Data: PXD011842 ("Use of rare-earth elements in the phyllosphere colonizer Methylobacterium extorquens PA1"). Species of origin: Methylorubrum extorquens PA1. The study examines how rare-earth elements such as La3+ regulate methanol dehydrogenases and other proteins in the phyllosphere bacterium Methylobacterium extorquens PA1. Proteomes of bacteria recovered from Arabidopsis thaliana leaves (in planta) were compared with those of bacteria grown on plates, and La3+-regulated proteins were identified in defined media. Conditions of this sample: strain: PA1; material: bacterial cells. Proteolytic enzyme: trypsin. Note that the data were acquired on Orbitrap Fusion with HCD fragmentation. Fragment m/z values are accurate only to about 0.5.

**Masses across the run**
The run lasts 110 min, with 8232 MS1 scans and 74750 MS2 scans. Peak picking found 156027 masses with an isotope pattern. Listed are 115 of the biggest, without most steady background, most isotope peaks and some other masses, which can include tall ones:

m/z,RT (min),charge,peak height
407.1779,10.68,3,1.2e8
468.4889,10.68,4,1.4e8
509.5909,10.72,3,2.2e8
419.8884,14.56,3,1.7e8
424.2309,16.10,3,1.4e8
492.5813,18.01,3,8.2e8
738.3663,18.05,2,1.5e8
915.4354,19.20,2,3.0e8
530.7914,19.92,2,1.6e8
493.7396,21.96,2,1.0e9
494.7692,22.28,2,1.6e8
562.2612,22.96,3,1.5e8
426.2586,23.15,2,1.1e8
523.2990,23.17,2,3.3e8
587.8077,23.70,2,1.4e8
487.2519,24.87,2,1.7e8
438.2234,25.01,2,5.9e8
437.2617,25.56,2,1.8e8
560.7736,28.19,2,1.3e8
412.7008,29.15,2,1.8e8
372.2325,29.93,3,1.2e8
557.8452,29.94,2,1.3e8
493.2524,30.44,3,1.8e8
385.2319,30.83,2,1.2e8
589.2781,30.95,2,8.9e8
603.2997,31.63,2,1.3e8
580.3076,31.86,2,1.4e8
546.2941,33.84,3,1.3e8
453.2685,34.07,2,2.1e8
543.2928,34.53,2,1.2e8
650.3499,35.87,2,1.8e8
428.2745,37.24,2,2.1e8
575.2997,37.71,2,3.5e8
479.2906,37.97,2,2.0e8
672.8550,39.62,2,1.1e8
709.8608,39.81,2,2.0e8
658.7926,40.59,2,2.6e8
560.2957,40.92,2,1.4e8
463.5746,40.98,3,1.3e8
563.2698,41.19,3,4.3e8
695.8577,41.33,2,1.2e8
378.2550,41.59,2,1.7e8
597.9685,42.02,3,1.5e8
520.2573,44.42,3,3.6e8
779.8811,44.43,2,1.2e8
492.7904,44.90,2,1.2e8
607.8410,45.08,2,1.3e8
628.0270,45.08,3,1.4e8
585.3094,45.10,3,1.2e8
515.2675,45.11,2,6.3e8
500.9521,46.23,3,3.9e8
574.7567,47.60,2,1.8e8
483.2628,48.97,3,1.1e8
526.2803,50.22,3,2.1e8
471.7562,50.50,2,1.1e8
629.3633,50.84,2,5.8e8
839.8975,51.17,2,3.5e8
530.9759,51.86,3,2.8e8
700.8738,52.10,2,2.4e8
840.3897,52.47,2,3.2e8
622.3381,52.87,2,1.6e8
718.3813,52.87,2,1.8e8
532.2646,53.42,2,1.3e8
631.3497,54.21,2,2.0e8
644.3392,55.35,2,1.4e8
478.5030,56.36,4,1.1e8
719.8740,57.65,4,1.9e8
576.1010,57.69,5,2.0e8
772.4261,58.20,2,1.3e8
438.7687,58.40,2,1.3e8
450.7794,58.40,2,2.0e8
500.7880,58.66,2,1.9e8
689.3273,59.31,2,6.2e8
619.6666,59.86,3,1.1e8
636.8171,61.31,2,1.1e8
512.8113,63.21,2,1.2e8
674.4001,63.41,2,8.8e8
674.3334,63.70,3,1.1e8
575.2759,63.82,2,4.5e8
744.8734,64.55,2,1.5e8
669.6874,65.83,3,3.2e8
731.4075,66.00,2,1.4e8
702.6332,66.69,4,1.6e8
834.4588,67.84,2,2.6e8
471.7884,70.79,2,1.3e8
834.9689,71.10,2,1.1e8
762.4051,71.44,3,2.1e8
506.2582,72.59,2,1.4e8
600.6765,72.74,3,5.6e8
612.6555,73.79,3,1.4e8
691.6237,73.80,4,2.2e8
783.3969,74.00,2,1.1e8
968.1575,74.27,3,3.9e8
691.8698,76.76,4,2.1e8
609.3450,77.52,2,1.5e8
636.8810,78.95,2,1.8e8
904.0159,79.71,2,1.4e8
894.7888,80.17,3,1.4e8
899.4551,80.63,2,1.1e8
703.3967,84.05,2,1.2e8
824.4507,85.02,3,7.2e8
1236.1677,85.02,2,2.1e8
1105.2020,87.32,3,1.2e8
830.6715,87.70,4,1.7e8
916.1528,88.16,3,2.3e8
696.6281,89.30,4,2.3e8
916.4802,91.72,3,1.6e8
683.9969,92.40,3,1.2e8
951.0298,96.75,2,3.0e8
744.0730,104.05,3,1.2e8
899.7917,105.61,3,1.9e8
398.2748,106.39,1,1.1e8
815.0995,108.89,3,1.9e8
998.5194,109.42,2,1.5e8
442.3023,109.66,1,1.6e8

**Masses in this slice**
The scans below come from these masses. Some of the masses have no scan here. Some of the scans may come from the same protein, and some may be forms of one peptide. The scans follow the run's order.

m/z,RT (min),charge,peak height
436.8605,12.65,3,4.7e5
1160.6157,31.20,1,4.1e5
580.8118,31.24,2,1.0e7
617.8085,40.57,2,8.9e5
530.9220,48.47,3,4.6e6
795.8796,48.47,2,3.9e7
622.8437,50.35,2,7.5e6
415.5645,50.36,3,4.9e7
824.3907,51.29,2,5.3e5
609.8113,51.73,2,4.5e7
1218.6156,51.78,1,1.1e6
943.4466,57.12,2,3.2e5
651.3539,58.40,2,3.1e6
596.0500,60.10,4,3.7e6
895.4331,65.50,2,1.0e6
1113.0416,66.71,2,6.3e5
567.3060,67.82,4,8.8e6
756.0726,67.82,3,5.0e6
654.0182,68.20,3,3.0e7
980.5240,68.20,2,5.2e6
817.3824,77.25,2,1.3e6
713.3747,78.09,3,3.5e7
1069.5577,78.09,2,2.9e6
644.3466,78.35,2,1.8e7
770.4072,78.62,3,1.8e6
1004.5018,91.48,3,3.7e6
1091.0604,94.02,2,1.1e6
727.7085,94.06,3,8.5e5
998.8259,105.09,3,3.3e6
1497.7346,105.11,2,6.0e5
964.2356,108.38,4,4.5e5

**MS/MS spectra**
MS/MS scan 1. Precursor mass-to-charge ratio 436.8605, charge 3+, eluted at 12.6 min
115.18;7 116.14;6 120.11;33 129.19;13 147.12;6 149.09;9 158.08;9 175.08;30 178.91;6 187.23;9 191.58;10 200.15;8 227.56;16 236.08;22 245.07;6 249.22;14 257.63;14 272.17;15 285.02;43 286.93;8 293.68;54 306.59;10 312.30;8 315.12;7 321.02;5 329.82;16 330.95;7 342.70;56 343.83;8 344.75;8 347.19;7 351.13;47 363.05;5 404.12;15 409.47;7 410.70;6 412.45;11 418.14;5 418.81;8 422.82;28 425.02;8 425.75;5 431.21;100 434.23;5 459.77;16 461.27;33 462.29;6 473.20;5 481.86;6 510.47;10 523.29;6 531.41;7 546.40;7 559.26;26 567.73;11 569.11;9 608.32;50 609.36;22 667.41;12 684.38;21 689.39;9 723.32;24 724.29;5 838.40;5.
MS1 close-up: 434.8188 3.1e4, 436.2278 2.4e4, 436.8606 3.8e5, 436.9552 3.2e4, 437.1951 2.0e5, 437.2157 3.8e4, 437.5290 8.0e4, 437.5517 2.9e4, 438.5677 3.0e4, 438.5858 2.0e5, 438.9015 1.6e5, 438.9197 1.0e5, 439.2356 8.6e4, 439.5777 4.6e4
Sequences that fit:
- [Carbamyl]-RRDDDFGGGDR [fairly confident]
From: Small ribosomal subunit protein bS6 (rpsF, A9W8G4, Methylorubrum extorquens)
Identified fragments: {"175.08": "y1", "347.19": "y3", "404.12": "y4", "461.27": "y5", "608.32": "y6", "723.32": "y7", "838.40": "y8", "200.15": "b1", "236.08": "b3++", "293.68": "b4++", "351.13": "b5++", "425.02": "b6++", "481.86": "b8++", "510.47": "b9++", "567.73": "b10++", "158.08": "y1-NH3", "272.17": "y2-H2O", "431.21": "p-H2O+++", "120.11": "F immonium", "462.29": "y5 isotope", "609.36": "y6 isotope", "724.29": "y7 isotope"}

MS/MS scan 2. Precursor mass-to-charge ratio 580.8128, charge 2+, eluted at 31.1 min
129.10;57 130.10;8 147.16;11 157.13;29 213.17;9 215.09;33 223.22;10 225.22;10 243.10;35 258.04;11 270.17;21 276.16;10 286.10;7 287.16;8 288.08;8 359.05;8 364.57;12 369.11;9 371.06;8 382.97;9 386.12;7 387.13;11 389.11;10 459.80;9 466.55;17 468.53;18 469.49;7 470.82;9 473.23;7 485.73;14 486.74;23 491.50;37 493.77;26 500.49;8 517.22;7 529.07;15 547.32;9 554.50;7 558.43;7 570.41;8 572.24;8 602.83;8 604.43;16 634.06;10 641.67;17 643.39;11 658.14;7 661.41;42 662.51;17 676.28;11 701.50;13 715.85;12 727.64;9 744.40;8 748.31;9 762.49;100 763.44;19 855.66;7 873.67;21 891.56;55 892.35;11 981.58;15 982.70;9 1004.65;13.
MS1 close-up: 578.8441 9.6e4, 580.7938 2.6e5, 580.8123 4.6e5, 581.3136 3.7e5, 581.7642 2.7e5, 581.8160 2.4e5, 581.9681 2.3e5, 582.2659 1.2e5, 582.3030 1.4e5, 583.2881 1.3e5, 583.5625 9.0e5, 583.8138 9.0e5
Sequences that fit:
- GVIETGGGTIEK [confident]
From: Small ribosomal subunit protein bS6 (rpsF, A9W8G4, Methylorubrum extorquens)
Identified fragments: {"147.16": "y1", "276.16": "y2", "547.32": "y5", "604.43": "y6", "661.41": "y7", "762.49": "y8", "891.56": "y9", "1004.65": "y10", "157.13": "b2", "270.17": "b3", "500.49": "b5", "473.23": "y4-NH3", "129.10": "a2", "643.39": "y7-H2O or a8", "662.51": "y7 isotope", "763.44": "y8 isotope"}

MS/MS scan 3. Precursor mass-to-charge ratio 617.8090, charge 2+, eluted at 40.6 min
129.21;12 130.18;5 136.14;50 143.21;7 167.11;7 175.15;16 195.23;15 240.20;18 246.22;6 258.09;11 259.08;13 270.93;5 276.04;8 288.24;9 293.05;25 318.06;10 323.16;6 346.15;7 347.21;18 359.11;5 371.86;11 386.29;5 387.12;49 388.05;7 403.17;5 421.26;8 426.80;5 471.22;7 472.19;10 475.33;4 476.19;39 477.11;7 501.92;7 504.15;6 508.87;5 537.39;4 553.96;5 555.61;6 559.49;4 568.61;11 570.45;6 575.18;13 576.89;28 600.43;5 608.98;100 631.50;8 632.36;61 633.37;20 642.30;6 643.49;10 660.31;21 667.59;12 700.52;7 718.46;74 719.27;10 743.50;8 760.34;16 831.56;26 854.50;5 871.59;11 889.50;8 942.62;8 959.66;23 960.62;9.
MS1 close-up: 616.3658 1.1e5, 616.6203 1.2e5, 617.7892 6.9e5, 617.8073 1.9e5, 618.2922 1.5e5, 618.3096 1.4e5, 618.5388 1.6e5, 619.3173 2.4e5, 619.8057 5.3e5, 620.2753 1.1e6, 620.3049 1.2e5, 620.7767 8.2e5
Sequences that fit:
- QM[Oxidation]QISEDVLR [confident]
From: Small ribosomal subunit protein bS6 (rpsF, A9W8G4, Methylorubrum extorquens)
Identified fragments: {"175.15": "y1", "288.24": "y2", "631.50": "y5", "718.46": "y6", "831.56": "y7", "959.66": "y8", "553.96": "y9++", "276.04": "b2", "700.52": "y6-H2O", "942.62": "y8-NH3", "258.09": "b2-H2O", "259.08": "b2-NH3", "386.29": "b3-H2O", "387.12": "b3-NH3", "608.98": "p-H2O++", "388.05": "b3-NH3 isotope", "719.27": "y6 isotope", "960.62": "y8 isotope"}

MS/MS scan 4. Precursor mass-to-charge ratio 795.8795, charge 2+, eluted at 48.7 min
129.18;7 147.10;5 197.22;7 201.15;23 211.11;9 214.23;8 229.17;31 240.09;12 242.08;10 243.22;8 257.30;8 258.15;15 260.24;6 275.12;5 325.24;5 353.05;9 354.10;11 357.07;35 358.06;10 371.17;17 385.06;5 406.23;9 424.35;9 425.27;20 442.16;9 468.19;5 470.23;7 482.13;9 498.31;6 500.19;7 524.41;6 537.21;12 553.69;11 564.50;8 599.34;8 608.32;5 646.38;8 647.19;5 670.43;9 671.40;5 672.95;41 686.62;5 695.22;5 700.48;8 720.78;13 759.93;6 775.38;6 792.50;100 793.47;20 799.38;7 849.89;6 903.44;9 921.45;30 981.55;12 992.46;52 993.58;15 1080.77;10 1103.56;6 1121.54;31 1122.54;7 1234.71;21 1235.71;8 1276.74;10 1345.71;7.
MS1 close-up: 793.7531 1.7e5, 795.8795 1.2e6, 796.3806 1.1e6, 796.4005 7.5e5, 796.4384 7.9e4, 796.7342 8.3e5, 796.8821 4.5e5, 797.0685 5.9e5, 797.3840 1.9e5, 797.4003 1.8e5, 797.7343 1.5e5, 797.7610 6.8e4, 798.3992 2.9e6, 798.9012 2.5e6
Sequences that fit:
- VEQLEAEPSAMMQK [confident]
From: Small ribosomal subunit protein bS6 (rpsF, A9W8G4, Methylorubrum extorquens)
Identified fragments: {"147.10": "y1", "275.12": "y2", "406.23": "y3", "537.21": "y4", "608.32": "y5", "695.22": "y6", "792.50": "y7", "921.45": "y8", "992.46": "y9", "1121.54": "y10", "1234.71": "y11", "229.17": "b2", "357.07": "b3", "470.23": "b4", "599.34": "b5", "670.43": "b6", "799.38": "b7", "129.18": "y1-H2O", "257.30": "y2-H2O", "258.15": "y2-NH3", "775.38": "y7-NH3", "903.44": "y8-H2O", "1103.56": "y10-H2O", "1345.71": "y12-NH3", "672.95": "y12-H2O++", "211.11": "b2-H2O", "201.15": "a2", "442.16": "a4", "358.06": "b3 isotope", "793.47": "y7 isotope", "993.58": "y9 isotope", "1122.54": "y10 isotope", "1235.71": "y11 isotope"}

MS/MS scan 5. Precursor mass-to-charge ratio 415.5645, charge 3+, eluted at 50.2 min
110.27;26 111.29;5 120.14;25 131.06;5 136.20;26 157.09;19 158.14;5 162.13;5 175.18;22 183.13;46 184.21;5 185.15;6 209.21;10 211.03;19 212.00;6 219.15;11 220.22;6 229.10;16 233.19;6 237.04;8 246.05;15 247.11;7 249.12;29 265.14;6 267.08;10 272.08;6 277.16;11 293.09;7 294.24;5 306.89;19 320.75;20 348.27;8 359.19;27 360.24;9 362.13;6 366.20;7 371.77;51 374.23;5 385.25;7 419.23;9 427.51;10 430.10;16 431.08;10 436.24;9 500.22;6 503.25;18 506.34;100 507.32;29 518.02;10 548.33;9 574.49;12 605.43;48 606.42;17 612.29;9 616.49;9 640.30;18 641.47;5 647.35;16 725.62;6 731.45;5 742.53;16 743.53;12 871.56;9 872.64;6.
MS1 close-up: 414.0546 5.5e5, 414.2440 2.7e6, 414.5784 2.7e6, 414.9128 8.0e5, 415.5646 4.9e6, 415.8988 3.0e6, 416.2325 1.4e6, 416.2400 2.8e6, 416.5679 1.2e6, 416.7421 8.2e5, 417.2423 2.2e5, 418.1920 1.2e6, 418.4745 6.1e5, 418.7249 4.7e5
Sequences that fit:
- PLYEHVFLAR [confident]
From: Small ribosomal subunit protein bS6 (rpsF, A9W8G4, Methylorubrum extorquens)
Identified fragments: {"175.18": "y1", "246.05": "y2", "359.19": "y3", "506.34": "y4", "605.43": "y5", "742.53": "y6", "371.77": "y6++", "871.56": "y7", "436.24": "y7++", "518.02": "y8++", "574.49": "y9++", "211.03": "b2", "374.23": "b3", "503.25": "b4", "640.30": "b5", "320.75": "b5++", "500.22": "b8++", "157.09": "y1-H2O", "229.10": "y2-NH3", "183.13": "a2", "110.27": "H immonium", "120.14": "F immonium", "136.20": "Y immonium", "360.24": "y3 isotope", "507.32": "y4 isotope", "606.42": "y5 isotope", "641.47": "b5 isotope", "872.64": "y7 isotope"}

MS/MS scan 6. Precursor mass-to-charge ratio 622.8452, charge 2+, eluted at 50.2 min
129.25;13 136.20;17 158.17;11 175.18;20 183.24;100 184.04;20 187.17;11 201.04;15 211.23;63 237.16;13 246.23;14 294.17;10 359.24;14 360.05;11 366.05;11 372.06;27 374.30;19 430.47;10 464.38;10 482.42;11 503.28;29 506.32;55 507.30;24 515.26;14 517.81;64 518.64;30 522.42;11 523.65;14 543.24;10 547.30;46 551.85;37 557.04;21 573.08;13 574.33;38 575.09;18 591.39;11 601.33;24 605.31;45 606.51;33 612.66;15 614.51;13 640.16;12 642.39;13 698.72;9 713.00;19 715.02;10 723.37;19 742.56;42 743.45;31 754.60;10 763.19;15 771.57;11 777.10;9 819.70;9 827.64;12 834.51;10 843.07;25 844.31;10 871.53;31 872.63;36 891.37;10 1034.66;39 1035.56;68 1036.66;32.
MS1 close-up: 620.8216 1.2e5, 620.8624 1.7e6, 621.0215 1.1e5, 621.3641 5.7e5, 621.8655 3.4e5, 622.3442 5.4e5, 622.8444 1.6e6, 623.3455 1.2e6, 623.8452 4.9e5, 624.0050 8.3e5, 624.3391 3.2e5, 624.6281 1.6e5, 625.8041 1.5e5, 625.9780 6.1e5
Same neutral mass as scan 5, at another charge and at about the same time. The peaks in common include scan 5's y3, y4, y5, y6, y6++, y7, y8++ and y9++.
Sequences that fit:
- PLYEHVFLAR [confident]
From: Small ribosomal subunit protein bS6 (rpsF, A9W8G4, Methylorubrum extorquens)
Identified fragments: {"175.18": "y1", "246.23": "y2", "359.24": "y3", "506.32": "y4", "605.31": "y5", "742.56": "y6", "372.06": "y6++", "871.53": "y7", "1034.66": "y8", "517.81": "y8++", "574.33": "y9++", "211.23": "b2", "374.30": "b3", "503.28": "b4", "158.17": "y1-NH3", "183.24": "a2", "136.20": "Y immonium", "507.30": "y4 isotope"}

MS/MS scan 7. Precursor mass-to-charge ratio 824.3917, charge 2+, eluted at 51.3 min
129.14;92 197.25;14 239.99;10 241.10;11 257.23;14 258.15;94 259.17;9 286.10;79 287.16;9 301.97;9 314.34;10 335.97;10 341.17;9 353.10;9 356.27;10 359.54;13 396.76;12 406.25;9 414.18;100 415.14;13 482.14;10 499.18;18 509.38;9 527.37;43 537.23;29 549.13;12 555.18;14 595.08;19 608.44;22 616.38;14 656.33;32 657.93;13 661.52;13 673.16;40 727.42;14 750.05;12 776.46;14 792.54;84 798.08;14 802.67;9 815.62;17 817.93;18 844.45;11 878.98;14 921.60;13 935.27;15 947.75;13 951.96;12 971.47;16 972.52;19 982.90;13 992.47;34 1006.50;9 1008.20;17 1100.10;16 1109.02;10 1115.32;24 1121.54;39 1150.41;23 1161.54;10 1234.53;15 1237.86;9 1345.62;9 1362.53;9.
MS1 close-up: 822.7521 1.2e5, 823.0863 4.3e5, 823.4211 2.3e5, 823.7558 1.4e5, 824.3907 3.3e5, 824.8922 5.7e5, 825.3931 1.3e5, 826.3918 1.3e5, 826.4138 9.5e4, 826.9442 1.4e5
Compared with scan 4, the neutral mass is about 57.02 Da heavier. Recurring here: that scan's y3, y4, y5, y7, y9, y10 and y11. Moved by the same mass: that scan's b2 to 286.10, b3 to 414.18, b4 to 527.37, b5 to 656.33, b6 to 727.42.
Sequences that fit:
- [Carbamidomethyl]-VEQLEAEPSAMMQK [leaning]
From: Small ribosomal subunit protein bS6 (rpsF, A9W8G4, Methylorubrum extorquens), if the peptide is right
Identified fragments: {"406.25": "y3", "537.23": "y4", "608.44": "y5", "792.54": "y7", "396.76": "y7++", "992.47": "y9", "1121.54": "y10", "1234.53": "y11", "1362.53": "y12", "286.10": "b2", "414.18": "b3", "527.37": "b4", "656.33": "b5", "727.42": "b6", "257.23": "y2-H2O", "509.38": "b4-H2O", "129.14": "a1", "258.15": "a2", "1345.62": "y12-NH3 or a12", "815.62": "p-H2O++", "415.14": "b3 isotope"}

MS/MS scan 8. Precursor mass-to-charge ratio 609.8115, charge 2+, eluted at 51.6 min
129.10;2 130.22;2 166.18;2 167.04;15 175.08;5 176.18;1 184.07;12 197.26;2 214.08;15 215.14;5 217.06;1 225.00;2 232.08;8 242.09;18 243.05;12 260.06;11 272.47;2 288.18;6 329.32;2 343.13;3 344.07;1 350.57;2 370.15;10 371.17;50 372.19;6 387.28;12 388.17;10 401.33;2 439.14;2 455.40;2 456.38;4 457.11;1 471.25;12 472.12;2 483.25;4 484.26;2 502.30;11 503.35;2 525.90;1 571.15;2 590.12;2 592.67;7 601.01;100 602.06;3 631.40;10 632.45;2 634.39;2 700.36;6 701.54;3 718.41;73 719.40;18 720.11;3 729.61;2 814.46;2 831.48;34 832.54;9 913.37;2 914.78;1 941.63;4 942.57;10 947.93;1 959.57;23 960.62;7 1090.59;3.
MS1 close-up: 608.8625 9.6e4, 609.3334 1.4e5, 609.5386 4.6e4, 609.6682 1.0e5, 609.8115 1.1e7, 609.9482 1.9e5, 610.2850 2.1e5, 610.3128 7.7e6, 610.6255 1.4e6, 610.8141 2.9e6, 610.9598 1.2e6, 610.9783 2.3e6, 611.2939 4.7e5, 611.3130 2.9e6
Compared with scan 3, this peptide measures about 15.99 Da lighter. Shared peaks include that scan's y1, y2, y5, y6, y7 and y8. Shifted by that mass: scan 3's b2 to 260.06.
Sequences that fit:
- QMQISEDVLR [confident]
From: Small ribosomal subunit protein bS6 (rpsF, A9W8G4, Methylorubrum extorquens)
Identified fragments: {"175.08": "y1", "288.18": "y2", "387.28": "y3", "502.30": "y4", "631.40": "y5", "718.41": "y6", "831.48": "y7", "959.57": "y8", "1090.59": "y9", "260.06": "b2", "388.17": "b3", "941.63": "y8-H2O", "942.57": "y8-NH3", "471.25": "y8-H2O++", "242.09": "b2-H2O", "370.15": "b3-H2O", "371.17": "b3-NH3", "483.25": "b4-H2O", "232.08": "a2", "601.01": "p-H2O++", "372.19": "b3-NH3 isotope", "503.35": "y4 isotope", "632.45": "y5 isotope", "719.40": "y6 isotope", "832.54": "y7 isotope", "960.62": "y8 isotope"}

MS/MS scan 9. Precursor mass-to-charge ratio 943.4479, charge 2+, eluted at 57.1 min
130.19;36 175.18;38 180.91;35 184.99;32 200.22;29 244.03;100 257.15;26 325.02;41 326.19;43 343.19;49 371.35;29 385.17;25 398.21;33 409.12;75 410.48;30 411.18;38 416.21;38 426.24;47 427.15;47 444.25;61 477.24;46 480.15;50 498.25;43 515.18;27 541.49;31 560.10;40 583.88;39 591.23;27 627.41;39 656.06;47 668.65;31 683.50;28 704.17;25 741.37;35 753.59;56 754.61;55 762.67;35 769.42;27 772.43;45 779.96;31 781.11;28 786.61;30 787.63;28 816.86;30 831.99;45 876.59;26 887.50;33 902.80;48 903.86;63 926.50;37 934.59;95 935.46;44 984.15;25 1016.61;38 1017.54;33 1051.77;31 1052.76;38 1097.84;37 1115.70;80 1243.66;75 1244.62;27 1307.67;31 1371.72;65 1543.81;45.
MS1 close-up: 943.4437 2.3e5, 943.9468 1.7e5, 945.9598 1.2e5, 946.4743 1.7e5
Sequences that fit:
- QDVTAQQVETM[Oxidation]VETYK [confident]
From: Small ribosomal subunit protein bS6 (rpsF, A9W8G4, Methylorubrum extorquens)
Identified fragments: {"411.18": "y3", "786.61": "y6", "887.50": "y7", "1016.61": "y8", "1115.70": "y9", "1243.66": "y10", "1371.72": "y11", "1543.81": "y13", "772.43": "y13++", "244.03": "b2", "343.19": "b3", "444.25": "b4", "515.18": "b5", "769.42": "y6-NH3", "326.19": "b3-NH3", "426.24": "b4-H2O", "498.25": "b5-NH3", "934.59": "p-H2O++", "1244.62": "y10 isotope"}

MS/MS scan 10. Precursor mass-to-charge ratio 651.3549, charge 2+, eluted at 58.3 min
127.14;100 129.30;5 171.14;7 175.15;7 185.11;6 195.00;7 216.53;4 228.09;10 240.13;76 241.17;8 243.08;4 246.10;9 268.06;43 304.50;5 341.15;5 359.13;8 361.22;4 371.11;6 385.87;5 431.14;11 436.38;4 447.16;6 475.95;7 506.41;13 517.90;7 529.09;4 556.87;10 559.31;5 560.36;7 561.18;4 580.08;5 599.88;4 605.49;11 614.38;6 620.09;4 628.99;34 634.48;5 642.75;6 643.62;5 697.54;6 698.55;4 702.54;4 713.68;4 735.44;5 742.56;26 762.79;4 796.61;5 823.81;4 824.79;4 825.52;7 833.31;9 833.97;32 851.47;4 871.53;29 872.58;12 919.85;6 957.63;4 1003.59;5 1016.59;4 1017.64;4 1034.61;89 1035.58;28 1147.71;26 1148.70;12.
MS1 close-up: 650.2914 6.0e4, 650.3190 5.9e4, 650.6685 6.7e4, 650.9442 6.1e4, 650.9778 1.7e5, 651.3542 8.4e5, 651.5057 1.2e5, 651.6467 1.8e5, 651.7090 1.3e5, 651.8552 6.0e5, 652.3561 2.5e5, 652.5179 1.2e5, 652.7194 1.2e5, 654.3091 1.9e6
Relative to scan 6, this peptide measures about 57.02 Da heavier. The peaks in common include that scan's y2, y3, y4, y5, y6, y7, y8 and y8++. Shifted by that mass: scan 6's b2 to 268.06, b3 to 431.14, b4 to 560.36.
Sequences that fit:
- [Carbamidomethyl]-PLYEHVFLAR [leaning]
From: Small ribosomal subunit protein bS6 (rpsF, A9W8G4, Methylorubrum extorquens), if the peptide is right
Identified fragments: {"175.15": "y1", "246.10": "y2", "359.13": "y3", "506.41": "y4", "605.49": "y5", "742.56": "y6", "871.53": "y7", "436.38": "y7++", "1034.61": "y8", "517.90": "y8++", "1147.71": "y9", "268.06": "b2", "431.14": "b3", "560.36": "b4", "697.54": "b5", "796.61": "b6", "228.09": "y2-H2O", "1016.59": "y8-H2O", "127.14": "a1", "240.13": "a2", "872.58": "y7 isotope", "1035.58": "y8 isotope", "1148.70": "y9 isotope"}

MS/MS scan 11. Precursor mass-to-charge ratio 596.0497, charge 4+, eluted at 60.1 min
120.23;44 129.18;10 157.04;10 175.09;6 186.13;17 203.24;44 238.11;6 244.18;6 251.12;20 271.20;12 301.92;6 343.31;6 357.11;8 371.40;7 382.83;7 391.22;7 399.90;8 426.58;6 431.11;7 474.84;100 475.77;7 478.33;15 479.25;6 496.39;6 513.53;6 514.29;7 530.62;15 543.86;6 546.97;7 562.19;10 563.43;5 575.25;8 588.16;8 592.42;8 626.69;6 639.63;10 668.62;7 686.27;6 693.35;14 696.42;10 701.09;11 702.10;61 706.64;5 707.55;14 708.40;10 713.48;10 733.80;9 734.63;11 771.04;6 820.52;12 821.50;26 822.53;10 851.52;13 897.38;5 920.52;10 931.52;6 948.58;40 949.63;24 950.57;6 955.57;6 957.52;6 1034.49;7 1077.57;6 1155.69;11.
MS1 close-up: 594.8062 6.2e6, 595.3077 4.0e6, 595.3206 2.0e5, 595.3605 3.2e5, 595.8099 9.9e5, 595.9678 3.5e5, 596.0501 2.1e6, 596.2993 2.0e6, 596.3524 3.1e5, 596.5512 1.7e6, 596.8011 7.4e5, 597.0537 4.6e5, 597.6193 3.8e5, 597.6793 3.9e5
Sequences that fit:
- FMTVRVEQLEAEPSAMMQKR [confident]
From: Small ribosomal subunit protein bS6 (rpsF, A9W8G4, Methylorubrum extorquens)
Identified fragments: {"175.09": "y1", "562.19": "y4", "693.35": "y5", "382.83": "y6++", "851.52": "y7", "948.58": "y8", "474.84": "y8++", "1077.57": "y9", "639.63": "y11++", "702.10": "y18+++", "734.63": "b6", "496.39": "b8++", "157.04": "y1-H2O", "931.52": "y8-NH3", "251.12": "a2", "120.23": "F immonium", "949.63": "y8 isotope"}

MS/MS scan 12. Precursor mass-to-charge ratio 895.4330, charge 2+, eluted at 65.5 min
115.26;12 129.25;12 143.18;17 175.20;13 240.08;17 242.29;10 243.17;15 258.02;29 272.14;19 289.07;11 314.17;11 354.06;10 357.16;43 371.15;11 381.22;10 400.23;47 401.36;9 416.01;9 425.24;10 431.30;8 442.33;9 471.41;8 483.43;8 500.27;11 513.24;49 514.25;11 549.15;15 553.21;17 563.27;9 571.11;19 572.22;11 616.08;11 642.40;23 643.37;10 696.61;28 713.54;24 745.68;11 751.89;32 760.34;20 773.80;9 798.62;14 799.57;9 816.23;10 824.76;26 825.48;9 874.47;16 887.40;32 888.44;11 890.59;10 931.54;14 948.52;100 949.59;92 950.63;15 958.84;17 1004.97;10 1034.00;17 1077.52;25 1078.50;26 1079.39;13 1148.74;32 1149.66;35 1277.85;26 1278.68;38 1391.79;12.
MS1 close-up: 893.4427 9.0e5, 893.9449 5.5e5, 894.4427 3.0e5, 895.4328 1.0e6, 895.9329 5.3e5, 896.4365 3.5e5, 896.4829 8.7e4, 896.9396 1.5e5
Against scan 11, this peptide measures about 591.32 Da lighter. The peaks in common include that scan's y1, y8 and y9. Moved by the same mass: scan 11's b6 to 143.18 (b1 here).
Sequences that fit:
- [Carbamyl]-VEQLEAEPSAMMQKR [fairly confident]
From: Small ribosomal subunit protein bS6 (rpsF, A9W8G4, Methylorubrum extorquens)
Identified fragments: {"175.20": "y1", "431.30": "y3", "948.52": "y8", "1077.52": "y9", "1148.74": "y10", "143.18": "b1", "272.14": "b2", "400.23": "b3", "513.24": "b4", "642.40": "b5", "931.54": "y8-NH3", "825.48": "b7-NH3", "115.26": "a1", "887.40": "p-NH3++", "401.36": "b3 isotope", "514.25": "b4 isotope", "643.37": "b5 isotope"}

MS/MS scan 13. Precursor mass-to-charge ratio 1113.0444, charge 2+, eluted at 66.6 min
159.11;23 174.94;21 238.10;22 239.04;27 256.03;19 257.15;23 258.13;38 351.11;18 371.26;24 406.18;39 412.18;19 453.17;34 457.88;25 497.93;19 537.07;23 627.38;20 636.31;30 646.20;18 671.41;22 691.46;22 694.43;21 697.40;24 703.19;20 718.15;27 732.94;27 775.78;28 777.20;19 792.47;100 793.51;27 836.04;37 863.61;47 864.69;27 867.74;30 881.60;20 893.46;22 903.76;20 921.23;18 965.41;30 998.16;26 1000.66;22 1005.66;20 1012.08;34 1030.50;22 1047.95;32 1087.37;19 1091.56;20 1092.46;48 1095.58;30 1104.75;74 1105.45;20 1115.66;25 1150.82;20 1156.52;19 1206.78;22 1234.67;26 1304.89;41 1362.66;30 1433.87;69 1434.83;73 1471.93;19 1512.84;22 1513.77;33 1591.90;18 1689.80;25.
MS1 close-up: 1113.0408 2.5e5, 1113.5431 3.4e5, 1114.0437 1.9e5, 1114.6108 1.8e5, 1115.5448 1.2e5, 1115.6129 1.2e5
Against scan 4, this peptide measures about 634.33 Da heavier. Shared peaks include scan 4's y3, y7 and y11. Shifted by that mass: that scan's b2 to 863.61 (b7 here), b6 to 1304.89 (b11 here), b7 to 1433.87 (b12 here).
Sequences that fit:
- FMTVRVEQLEAEPSAMMQK [fairly confident]
From: Small ribosomal subunit protein bS6 (rpsF, A9W8G4, Methylorubrum extorquens)
Identified fragments: {"406.18": "y3", "792.47": "y7", "1234.67": "y11", "1362.66": "y12", "863.61": "b7", "1304.89": "b11", "1433.87": "b12", "1512.84": "b13-H2O", "793.51": "y7 isotope", "864.69": "b7 isotope", "1434.83": "b12 isotope"}

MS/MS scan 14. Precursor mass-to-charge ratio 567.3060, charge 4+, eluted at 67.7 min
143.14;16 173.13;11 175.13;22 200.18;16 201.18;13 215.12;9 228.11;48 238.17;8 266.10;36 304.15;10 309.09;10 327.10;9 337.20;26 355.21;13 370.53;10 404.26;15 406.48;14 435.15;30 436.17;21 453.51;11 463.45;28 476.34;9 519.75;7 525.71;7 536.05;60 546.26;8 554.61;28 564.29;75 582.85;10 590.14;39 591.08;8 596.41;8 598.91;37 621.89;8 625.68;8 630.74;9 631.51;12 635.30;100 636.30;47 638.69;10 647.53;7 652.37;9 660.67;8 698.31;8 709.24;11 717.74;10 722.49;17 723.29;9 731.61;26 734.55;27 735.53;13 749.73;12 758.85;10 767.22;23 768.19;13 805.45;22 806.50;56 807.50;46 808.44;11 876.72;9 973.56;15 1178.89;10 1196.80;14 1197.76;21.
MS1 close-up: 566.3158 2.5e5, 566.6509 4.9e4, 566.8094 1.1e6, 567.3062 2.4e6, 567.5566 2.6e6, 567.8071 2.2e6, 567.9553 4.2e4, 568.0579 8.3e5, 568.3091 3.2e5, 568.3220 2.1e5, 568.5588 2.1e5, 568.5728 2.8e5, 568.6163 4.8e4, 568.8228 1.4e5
Sequences that fit:
- KAHFTLLNISAPPAAVAEMER [confident]
From: Small ribosomal subunit protein bS6 (rpsF, A9W8G4, Methylorubrum extorquens)
Identified fragments: {"175.13": "y1", "304.15": "y2", "435.15": "y3", "564.29": "y4", "635.30": "y5", "805.45": "y7", "973.56": "y9", "536.05": "y10++", "200.18": "b2", "337.20": "b3", "406.48": "b7++", "463.45": "b8++", "519.75": "b9++", "1196.80": "b11", "598.91": "b11++", "647.53": "b12++", "731.61": "b14++", "767.22": "b15++", "546.26": "y4-H2O", "590.14": "b11-H2O++", "722.49": "b14-H2O++", "698.31": "b6 or b20+++", "636.30": "y5 isotope"}

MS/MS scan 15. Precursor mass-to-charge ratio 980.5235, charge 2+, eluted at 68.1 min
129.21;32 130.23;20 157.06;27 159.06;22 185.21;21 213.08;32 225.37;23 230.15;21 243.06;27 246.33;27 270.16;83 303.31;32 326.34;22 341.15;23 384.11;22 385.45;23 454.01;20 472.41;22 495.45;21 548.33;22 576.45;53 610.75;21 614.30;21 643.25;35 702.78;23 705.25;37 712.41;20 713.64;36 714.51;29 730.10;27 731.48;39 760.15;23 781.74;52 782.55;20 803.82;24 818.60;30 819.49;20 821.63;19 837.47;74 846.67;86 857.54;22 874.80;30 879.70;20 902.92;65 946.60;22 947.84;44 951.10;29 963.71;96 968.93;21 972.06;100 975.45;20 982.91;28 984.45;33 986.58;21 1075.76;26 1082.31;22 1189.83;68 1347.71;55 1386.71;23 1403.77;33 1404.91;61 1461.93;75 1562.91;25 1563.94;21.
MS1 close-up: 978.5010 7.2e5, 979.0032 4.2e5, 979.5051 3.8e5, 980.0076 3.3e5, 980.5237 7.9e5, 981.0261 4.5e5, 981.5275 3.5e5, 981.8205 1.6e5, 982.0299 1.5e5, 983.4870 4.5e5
Against scan 2, the neutral mass is about 799.42 Da heavier. Shared peaks include that scan's b2 and b3. Moved by the same mass: scan 2's y1 to 946.60 (y8 here), y2 to 1075.76 (y9 here), y6 to 1403.77 (y13 here).
Sequences that fit:
- GVIETGGGTIEKIESWGVK [confident]
From: Small ribosomal subunit protein bS6 (rpsF, A9W8G4, Methylorubrum extorquens)
Identified fragments: {"246.33": "y2", "303.31": "y3", "576.45": "y5", "705.25": "y6", "818.60": "y7", "946.60": "y8", "1075.76": "y9", "1403.77": "y13", "702.78": "y13++", "781.74": "y15++", "902.92": "y17++", "157.06": "b2", "270.16": "b3", "614.30": "b7", "1386.71": "y13-NH3", "129.21": "a2", "857.54": "a10", "986.58": "a11", "472.41": "a5 or y4-NH3", "159.06": "W immonium", "819.49": "y7 isotope"}

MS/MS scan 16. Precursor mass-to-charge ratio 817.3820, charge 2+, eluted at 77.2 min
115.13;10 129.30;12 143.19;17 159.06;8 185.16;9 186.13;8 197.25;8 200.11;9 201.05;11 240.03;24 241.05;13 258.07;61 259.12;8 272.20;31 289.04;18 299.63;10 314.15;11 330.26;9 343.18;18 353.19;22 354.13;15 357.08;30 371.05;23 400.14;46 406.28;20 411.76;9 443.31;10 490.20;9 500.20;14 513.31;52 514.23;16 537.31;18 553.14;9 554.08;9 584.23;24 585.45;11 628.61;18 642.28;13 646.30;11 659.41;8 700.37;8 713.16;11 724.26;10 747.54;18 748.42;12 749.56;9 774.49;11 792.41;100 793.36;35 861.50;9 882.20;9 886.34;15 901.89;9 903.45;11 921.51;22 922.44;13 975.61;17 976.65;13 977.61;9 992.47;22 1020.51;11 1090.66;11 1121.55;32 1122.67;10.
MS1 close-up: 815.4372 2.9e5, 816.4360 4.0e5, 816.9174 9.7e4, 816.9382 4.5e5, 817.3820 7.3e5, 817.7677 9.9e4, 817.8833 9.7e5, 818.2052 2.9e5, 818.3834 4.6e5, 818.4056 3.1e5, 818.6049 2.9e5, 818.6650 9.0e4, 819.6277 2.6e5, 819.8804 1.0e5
Compared with scan 4, the neutral mass is about 43.00 Da heavier. The peaks in common include that scan's y3, y4, y7, y8, y9 and y10. Shifted by that mass: that scan's b2 to 272.20, b3 to 400.14, b4 to 513.31, b5 to 642.28.
Sequences that fit:
- [Carbamyl]-VEQLEAEPSAMMQK [fairly confident]
From: Small ribosomal subunit protein bS6 (rpsF, A9W8G4, Methylorubrum extorquens)
Identified fragments: {"406.28": "y3", "537.31": "y4", "792.41": "y7", "921.51": "y8", "992.47": "y9", "1121.55": "y10", "143.19": "b1", "272.20": "b2", "400.14": "b3", "513.31": "b4", "642.28": "b5", "903.45": "y8-H2O", "115.13": "a1", "514.23": "b4 isotope", "793.36": "y7 isotope", "1122.67": "y10 isotope"}

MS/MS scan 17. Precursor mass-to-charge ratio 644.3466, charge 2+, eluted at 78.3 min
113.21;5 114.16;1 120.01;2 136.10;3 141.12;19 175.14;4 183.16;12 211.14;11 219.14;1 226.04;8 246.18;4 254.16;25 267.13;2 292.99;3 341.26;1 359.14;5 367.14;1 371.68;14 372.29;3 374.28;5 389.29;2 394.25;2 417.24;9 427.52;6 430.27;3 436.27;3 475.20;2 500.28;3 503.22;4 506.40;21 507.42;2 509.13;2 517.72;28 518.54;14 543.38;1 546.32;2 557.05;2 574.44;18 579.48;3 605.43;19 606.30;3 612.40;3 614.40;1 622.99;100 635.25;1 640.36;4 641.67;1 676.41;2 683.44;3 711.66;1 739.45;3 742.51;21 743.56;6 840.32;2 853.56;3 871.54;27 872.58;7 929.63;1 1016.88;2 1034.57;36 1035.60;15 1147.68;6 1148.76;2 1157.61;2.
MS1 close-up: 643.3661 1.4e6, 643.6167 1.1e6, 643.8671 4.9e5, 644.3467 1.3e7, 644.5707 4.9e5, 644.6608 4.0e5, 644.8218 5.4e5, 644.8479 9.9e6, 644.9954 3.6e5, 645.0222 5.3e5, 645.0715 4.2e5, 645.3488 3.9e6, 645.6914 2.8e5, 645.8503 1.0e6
Compared with scan 6, the neutral mass is about 43.00 Da heavier. The peaks in common include that scan's y4, y5, y6, y6++, y7, y8, y8++ and y9++. Shifted by that mass: scan 6's b2 to 254.16, b3 to 417.24, b4 to 546.32.
Sequences that fit:
- [Carbamyl]-PLYEHVFLAR [leaning]
From: Small ribosomal subunit protein bS6 (rpsF, A9W8G4, Methylorubrum extorquens), if the peptide is right
Identified fragments: {"175.14": "y1", "246.18": "y2", "359.14": "y3", "506.40": "y4", "605.43": "y5", "742.51": "y6", "371.68": "y6++", "871.54": "y7", "436.27": "y7++", "1034.57": "y8", "517.72": "y8++", "1147.68": "y9", "574.44": "y9++", "141.12": "b1", "254.16": "b2", "417.24": "b3", "546.32": "b4", "683.44": "b5", "341.26": "y3-H2O", "853.56": "y7-H2O", "113.21": "a1", "389.29": "a3", "120.01": "F immonium", "136.10": "Y immonium", "507.42": "y4 isotope", "606.30": "y5 isotope", "743.56": "y6 isotope", "872.58": "y7 isotope", "1035.60": "y8 isotope", "1148.76": "y9 isotope"}

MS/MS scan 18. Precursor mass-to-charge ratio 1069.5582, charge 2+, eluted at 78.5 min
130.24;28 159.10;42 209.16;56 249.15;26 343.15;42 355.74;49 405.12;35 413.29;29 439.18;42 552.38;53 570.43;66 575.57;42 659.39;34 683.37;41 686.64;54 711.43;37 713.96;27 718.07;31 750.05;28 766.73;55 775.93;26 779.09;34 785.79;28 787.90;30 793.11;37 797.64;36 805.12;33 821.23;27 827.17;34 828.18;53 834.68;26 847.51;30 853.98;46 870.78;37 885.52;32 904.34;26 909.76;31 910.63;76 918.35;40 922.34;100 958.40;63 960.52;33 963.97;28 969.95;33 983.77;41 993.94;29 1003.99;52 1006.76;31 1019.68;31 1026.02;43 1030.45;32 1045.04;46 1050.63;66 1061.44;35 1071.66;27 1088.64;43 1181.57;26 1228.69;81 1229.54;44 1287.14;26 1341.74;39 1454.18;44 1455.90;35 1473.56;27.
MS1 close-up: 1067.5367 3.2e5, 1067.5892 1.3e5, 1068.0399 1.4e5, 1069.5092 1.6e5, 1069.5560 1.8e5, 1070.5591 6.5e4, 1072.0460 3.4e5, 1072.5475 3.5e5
Sequences that fit:
- AHFTLLNISAPPAAVAEMER [fairly confident]
From: Small ribosomal subunit protein bS6 (rpsF, A9W8G4, Methylorubrum extorquens)
Identified fragments: {"1228.69": "y12", "1341.74": "y13", "1455.90": "y14", "209.16": "b2", "570.43": "b5", "683.37": "b6", "797.64": "b7", "910.63": "b8", "787.90": "b16++", "775.93": "y15-H2O++", "439.18": "b4-H2O", "552.38": "b5-H2O", "1061.44": "p-NH3++", "1229.54": "y12 isotope"}

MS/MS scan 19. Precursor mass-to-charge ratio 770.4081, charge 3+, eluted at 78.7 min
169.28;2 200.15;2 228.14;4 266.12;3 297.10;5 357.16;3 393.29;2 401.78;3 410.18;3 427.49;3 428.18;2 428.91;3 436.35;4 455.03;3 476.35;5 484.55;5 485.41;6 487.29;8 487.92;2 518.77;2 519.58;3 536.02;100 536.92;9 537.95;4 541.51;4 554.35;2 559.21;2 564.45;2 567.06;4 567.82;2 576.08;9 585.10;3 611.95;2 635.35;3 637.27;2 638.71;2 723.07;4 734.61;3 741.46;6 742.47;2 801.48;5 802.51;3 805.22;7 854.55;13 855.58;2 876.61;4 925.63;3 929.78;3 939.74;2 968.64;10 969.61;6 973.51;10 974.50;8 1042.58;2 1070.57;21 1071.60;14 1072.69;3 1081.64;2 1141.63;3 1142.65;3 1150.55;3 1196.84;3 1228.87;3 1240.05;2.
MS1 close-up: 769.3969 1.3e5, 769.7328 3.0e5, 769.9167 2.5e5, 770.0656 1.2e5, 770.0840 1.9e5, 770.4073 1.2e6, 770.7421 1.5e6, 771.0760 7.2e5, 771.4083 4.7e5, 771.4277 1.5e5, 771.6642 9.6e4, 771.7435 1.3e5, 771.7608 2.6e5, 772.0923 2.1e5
Sequences that fit: no reliable match

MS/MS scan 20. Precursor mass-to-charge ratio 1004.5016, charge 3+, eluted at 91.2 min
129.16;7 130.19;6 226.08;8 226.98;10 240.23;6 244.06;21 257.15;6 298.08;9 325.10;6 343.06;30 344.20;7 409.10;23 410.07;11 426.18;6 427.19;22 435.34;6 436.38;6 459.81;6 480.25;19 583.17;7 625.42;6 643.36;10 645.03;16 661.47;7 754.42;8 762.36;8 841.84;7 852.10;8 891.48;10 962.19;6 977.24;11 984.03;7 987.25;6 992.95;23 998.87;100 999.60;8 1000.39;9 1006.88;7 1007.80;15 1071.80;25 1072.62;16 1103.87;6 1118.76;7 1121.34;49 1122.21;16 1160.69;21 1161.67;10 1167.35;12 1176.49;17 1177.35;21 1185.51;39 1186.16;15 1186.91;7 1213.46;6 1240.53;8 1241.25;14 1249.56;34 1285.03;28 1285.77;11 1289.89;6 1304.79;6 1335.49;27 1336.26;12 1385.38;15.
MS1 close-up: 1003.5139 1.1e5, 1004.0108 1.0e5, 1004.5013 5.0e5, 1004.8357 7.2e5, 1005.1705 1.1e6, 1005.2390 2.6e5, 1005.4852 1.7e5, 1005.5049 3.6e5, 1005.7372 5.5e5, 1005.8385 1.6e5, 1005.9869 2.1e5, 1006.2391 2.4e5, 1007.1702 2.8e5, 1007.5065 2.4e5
Relative to scan 2, the neutral mass is about 1850.87 Da heavier. Shared peaks include scan 2's y7, y8 and y9.
Sequences that fit:
- QDVTAQQVETMVETYKGVIETGGGTIEK [confident]
From: Small ribosomal subunit protein bS6 (rpsF, A9W8G4, Methylorubrum extorquens)
Identified fragments: {"661.47": "y7", "762.36": "y8", "891.48": "y9", "1160.69": "y12", "645.03": "y13++", "1006.88": "y19++", "1071.80": "y20++", "1121.34": "y21++", "1185.51": "y22++", "1249.56": "y23++", "1285.03": "y24++", "1335.49": "y25++", "244.06": "b2", "343.06": "b3", "999.60": "b9", "129.16": "y1-H2O", "226.08": "b2-H2O", "226.98": "b2-NH3", "325.10": "b3-H2O", "426.18": "b4-H2O", "427.19": "b4-NH3", "754.42": "b7-NH3", "1213.46": "b11-H2O", "643.36": "b6 or y7-H2O", "998.87": "p-H2O+++", "1161.67": "y12 isotope"}

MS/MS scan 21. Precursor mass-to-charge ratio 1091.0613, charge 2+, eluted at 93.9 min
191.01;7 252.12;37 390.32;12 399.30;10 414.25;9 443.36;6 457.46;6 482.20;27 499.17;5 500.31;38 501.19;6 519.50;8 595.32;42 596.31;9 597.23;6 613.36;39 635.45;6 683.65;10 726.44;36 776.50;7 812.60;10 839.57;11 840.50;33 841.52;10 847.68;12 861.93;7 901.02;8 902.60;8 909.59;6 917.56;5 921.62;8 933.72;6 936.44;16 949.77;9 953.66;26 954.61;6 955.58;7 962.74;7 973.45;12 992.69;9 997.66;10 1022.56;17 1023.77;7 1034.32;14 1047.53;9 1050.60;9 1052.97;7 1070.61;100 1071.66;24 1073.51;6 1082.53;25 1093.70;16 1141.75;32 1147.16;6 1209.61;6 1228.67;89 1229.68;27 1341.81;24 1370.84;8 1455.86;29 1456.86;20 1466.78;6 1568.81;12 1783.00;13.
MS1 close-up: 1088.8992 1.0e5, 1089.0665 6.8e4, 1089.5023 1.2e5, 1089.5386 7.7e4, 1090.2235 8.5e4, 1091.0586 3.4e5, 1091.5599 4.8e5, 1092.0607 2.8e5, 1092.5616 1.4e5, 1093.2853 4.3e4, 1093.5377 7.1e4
Relative to scan 18, the neutral mass is about 43.01 Da heavier. Recurring here: that scan's y12, y13 and y14. Moved by the same mass: scan 18's b2 to 252.12, b5 to 613.36, b6 to 726.44, b7 to 840.50, b8 to 953.66.
Sequences that fit:
- [Carbamyl]-AHFTLLNISAPPAAVAEMER [fairly confident]
From: Small ribosomal subunit protein bS6 (rpsF, A9W8G4, Methylorubrum extorquens)
Identified fragments: {"635.45": "y5", "973.45": "y9", "1070.61": "y10", "1141.75": "y11", "1228.67": "y12", "1341.81": "y13", "1455.86": "y14", "1568.81": "y15", "1783.00": "y17", "1034.32": "y19++", "252.12": "b2", "399.30": "b3", "500.31": "b4", "613.36": "b5", "726.44": "b6", "840.50": "b7", "953.66": "b8", "955.58": "y9-H2O", "482.20": "b4-H2O", "595.32": "b5-H2O", "936.44": "b8-NH3", "1022.56": "b9-H2O", "1093.70": "b10-H2O", "812.60": "a7", "501.19": "b4 isotope", "596.31": "b5-H2O isotope", "954.61": "b8 isotope", "1071.66": "y10 isotope", "1229.68": "y12 isotope", "1456.86": "y14 isotope"}

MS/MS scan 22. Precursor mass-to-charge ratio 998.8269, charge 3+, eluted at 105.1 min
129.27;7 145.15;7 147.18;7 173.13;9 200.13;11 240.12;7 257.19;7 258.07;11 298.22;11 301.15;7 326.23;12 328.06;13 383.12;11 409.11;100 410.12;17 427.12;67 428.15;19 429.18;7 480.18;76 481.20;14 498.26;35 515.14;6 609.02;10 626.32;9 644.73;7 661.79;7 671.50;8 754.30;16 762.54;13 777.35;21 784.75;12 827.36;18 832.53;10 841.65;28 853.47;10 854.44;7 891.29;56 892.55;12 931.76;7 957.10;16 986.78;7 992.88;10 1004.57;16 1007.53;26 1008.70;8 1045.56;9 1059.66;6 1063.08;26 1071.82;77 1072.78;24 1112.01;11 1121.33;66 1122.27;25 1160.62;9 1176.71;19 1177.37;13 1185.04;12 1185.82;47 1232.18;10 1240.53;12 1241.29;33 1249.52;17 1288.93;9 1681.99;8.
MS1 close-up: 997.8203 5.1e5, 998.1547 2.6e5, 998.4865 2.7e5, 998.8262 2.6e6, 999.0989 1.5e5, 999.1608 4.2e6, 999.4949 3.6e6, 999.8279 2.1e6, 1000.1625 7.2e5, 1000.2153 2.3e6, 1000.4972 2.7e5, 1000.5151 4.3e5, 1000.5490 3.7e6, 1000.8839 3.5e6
Compared with scan 20, this peptide measures about 17.02 Da lighter. The peaks in common include scan 20's y8, y12, y13++, y20++, y21++, y22++ and y23++. Moved by the same mass: that scan's b3 to 326.23.
Sequences that fit:
- [Gln->pyro-Glu]-QDVTAQQVETMVETYKGVIETGGGTIEK [confident]
From: Small ribosomal subunit protein bS6 (rpsF, A9W8G4, Methylorubrum extorquens)
Identified fragments: {"147.18": "y1", "762.54": "y8", "1004.57": "y10", "1160.62": "y12", "1288.93": "y13", "644.73": "y13++", "777.35": "y15++", "1681.99": "y16", "841.65": "y16++", "1071.82": "y20++", "1121.33": "y21++", "1185.04": "y22++", "1249.52": "y23++", "326.23": "b3", "427.12": "b4", "498.26": "b5", "626.32": "b6", "754.30": "b7", "853.47": "b8", "129.27": "y1-H2O", "258.07": "y2-H2O", "832.53": "y16-H2O++", "409.11": "b4-H2O", "480.18": "b5-H2O", "298.22": "a3", "891.29": "y9 or y17++", "992.88": "p-H2O+++", "410.12": "b4-H2O isotope", "428.15": "b4 isotope"}

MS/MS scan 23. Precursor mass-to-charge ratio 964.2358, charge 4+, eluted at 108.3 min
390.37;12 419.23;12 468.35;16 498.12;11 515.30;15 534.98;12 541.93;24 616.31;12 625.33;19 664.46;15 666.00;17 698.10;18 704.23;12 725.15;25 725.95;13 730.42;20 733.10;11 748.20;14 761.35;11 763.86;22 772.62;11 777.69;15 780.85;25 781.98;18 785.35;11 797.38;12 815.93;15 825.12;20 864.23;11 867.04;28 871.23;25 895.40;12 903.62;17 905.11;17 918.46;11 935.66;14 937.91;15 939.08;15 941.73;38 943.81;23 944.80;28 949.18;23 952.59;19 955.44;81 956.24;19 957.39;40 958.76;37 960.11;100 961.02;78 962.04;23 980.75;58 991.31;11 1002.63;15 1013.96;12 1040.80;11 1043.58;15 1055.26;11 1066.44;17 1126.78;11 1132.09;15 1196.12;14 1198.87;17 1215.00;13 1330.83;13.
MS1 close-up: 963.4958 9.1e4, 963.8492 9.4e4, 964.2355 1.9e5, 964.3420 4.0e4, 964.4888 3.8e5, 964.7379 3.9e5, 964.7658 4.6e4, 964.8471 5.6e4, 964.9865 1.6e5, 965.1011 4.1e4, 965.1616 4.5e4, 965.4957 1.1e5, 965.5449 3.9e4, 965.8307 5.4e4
Sequences that fit: unidentified

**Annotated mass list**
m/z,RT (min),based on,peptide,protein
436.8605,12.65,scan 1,[Carbamyl]-RRDDDFGGGDR,rpsF
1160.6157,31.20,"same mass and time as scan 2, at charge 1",GVIETGGGTIEK,rpsF
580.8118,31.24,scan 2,GVIETGGGTIEK,rpsF
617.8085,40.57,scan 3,QM[Oxidation]QISEDVLR,rpsF
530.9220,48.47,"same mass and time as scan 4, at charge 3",VEQLEAEPSAMMQK,rpsF
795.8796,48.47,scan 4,VEQLEAEPSAMMQK,rpsF
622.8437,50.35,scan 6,PLYEHVFLAR,rpsF
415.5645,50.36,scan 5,PLYEHVFLAR,rpsF
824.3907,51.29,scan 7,[Carbamidomethyl]-VEQLEAEPSAMMQK (uncertain),"rpsF, if the peptide is right"
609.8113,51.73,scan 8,QMQISEDVLR,rpsF
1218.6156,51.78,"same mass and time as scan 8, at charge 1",QMQISEDVLR,rpsF
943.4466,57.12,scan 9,QDVTAQQVETM[Oxidation]VETYK,rpsF
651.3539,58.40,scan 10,[Carbamidomethyl]-PLYEHVFLAR (uncertain),"rpsF, if the peptide is right"
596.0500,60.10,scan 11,FMTVRVEQLEAEPSAMMQKR,rpsF
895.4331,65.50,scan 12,[Carbamyl]-VEQLEAEPSAMMQKR,rpsF
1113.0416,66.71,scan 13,FMTVRVEQLEAEPSAMMQK,rpsF
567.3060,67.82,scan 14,KAHFTLLNISAPPAAVAEMER,rpsF
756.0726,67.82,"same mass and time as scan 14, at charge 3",KAHFTLLNISAPPAAVAEMER,rpsF
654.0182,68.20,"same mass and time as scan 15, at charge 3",GVIETGGGTIEKIESWGVK,rpsF
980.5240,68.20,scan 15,GVIETGGGTIEKIESWGVK,rpsF
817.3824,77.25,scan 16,[Carbamyl]-VEQLEAEPSAMMQK,rpsF
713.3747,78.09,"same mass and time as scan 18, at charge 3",AHFTLLNISAPPAAVAEMER,rpsF
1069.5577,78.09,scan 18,AHFTLLNISAPPAAVAEMER,rpsF
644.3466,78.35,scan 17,[Carbamyl]-PLYEHVFLAR (uncertain),"rpsF, if the peptide is right"
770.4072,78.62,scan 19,no label,-
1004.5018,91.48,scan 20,QDVTAQQVETMVETYKGVIETGGGTIEK,rpsF
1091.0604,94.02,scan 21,[Carbamyl]-AHFTLLNISAPPAAVAEMER,rpsF
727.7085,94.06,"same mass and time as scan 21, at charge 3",[Carbamyl]-AHFTLLNISAPPAAVAEMER,rpsF
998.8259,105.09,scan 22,[Gln->pyro-Glu]-QDVTAQQVETMVETYKGVIETGGGTIEK,rpsF
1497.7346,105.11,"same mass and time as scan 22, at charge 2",[Gln->pyro-Glu]-QDVTAQQVETMVETYKGVIETGGGTIEK,rpsF
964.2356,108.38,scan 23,no label,-

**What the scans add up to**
- Scans 1, 2, 3, 4, 5, 6, 8, 9, 11, 12, 13, 14, 15, 16, 18, 20, 21 and 22: 13 peptides of Small ribosomal subunit protein bS6 (rpsF, A9W8G4, Methylorubrum extorquens). These scans cover residues 2-46, 57-107 and 123-133 of its 151 residues. Scans 7, 10 and 17 may belong here too.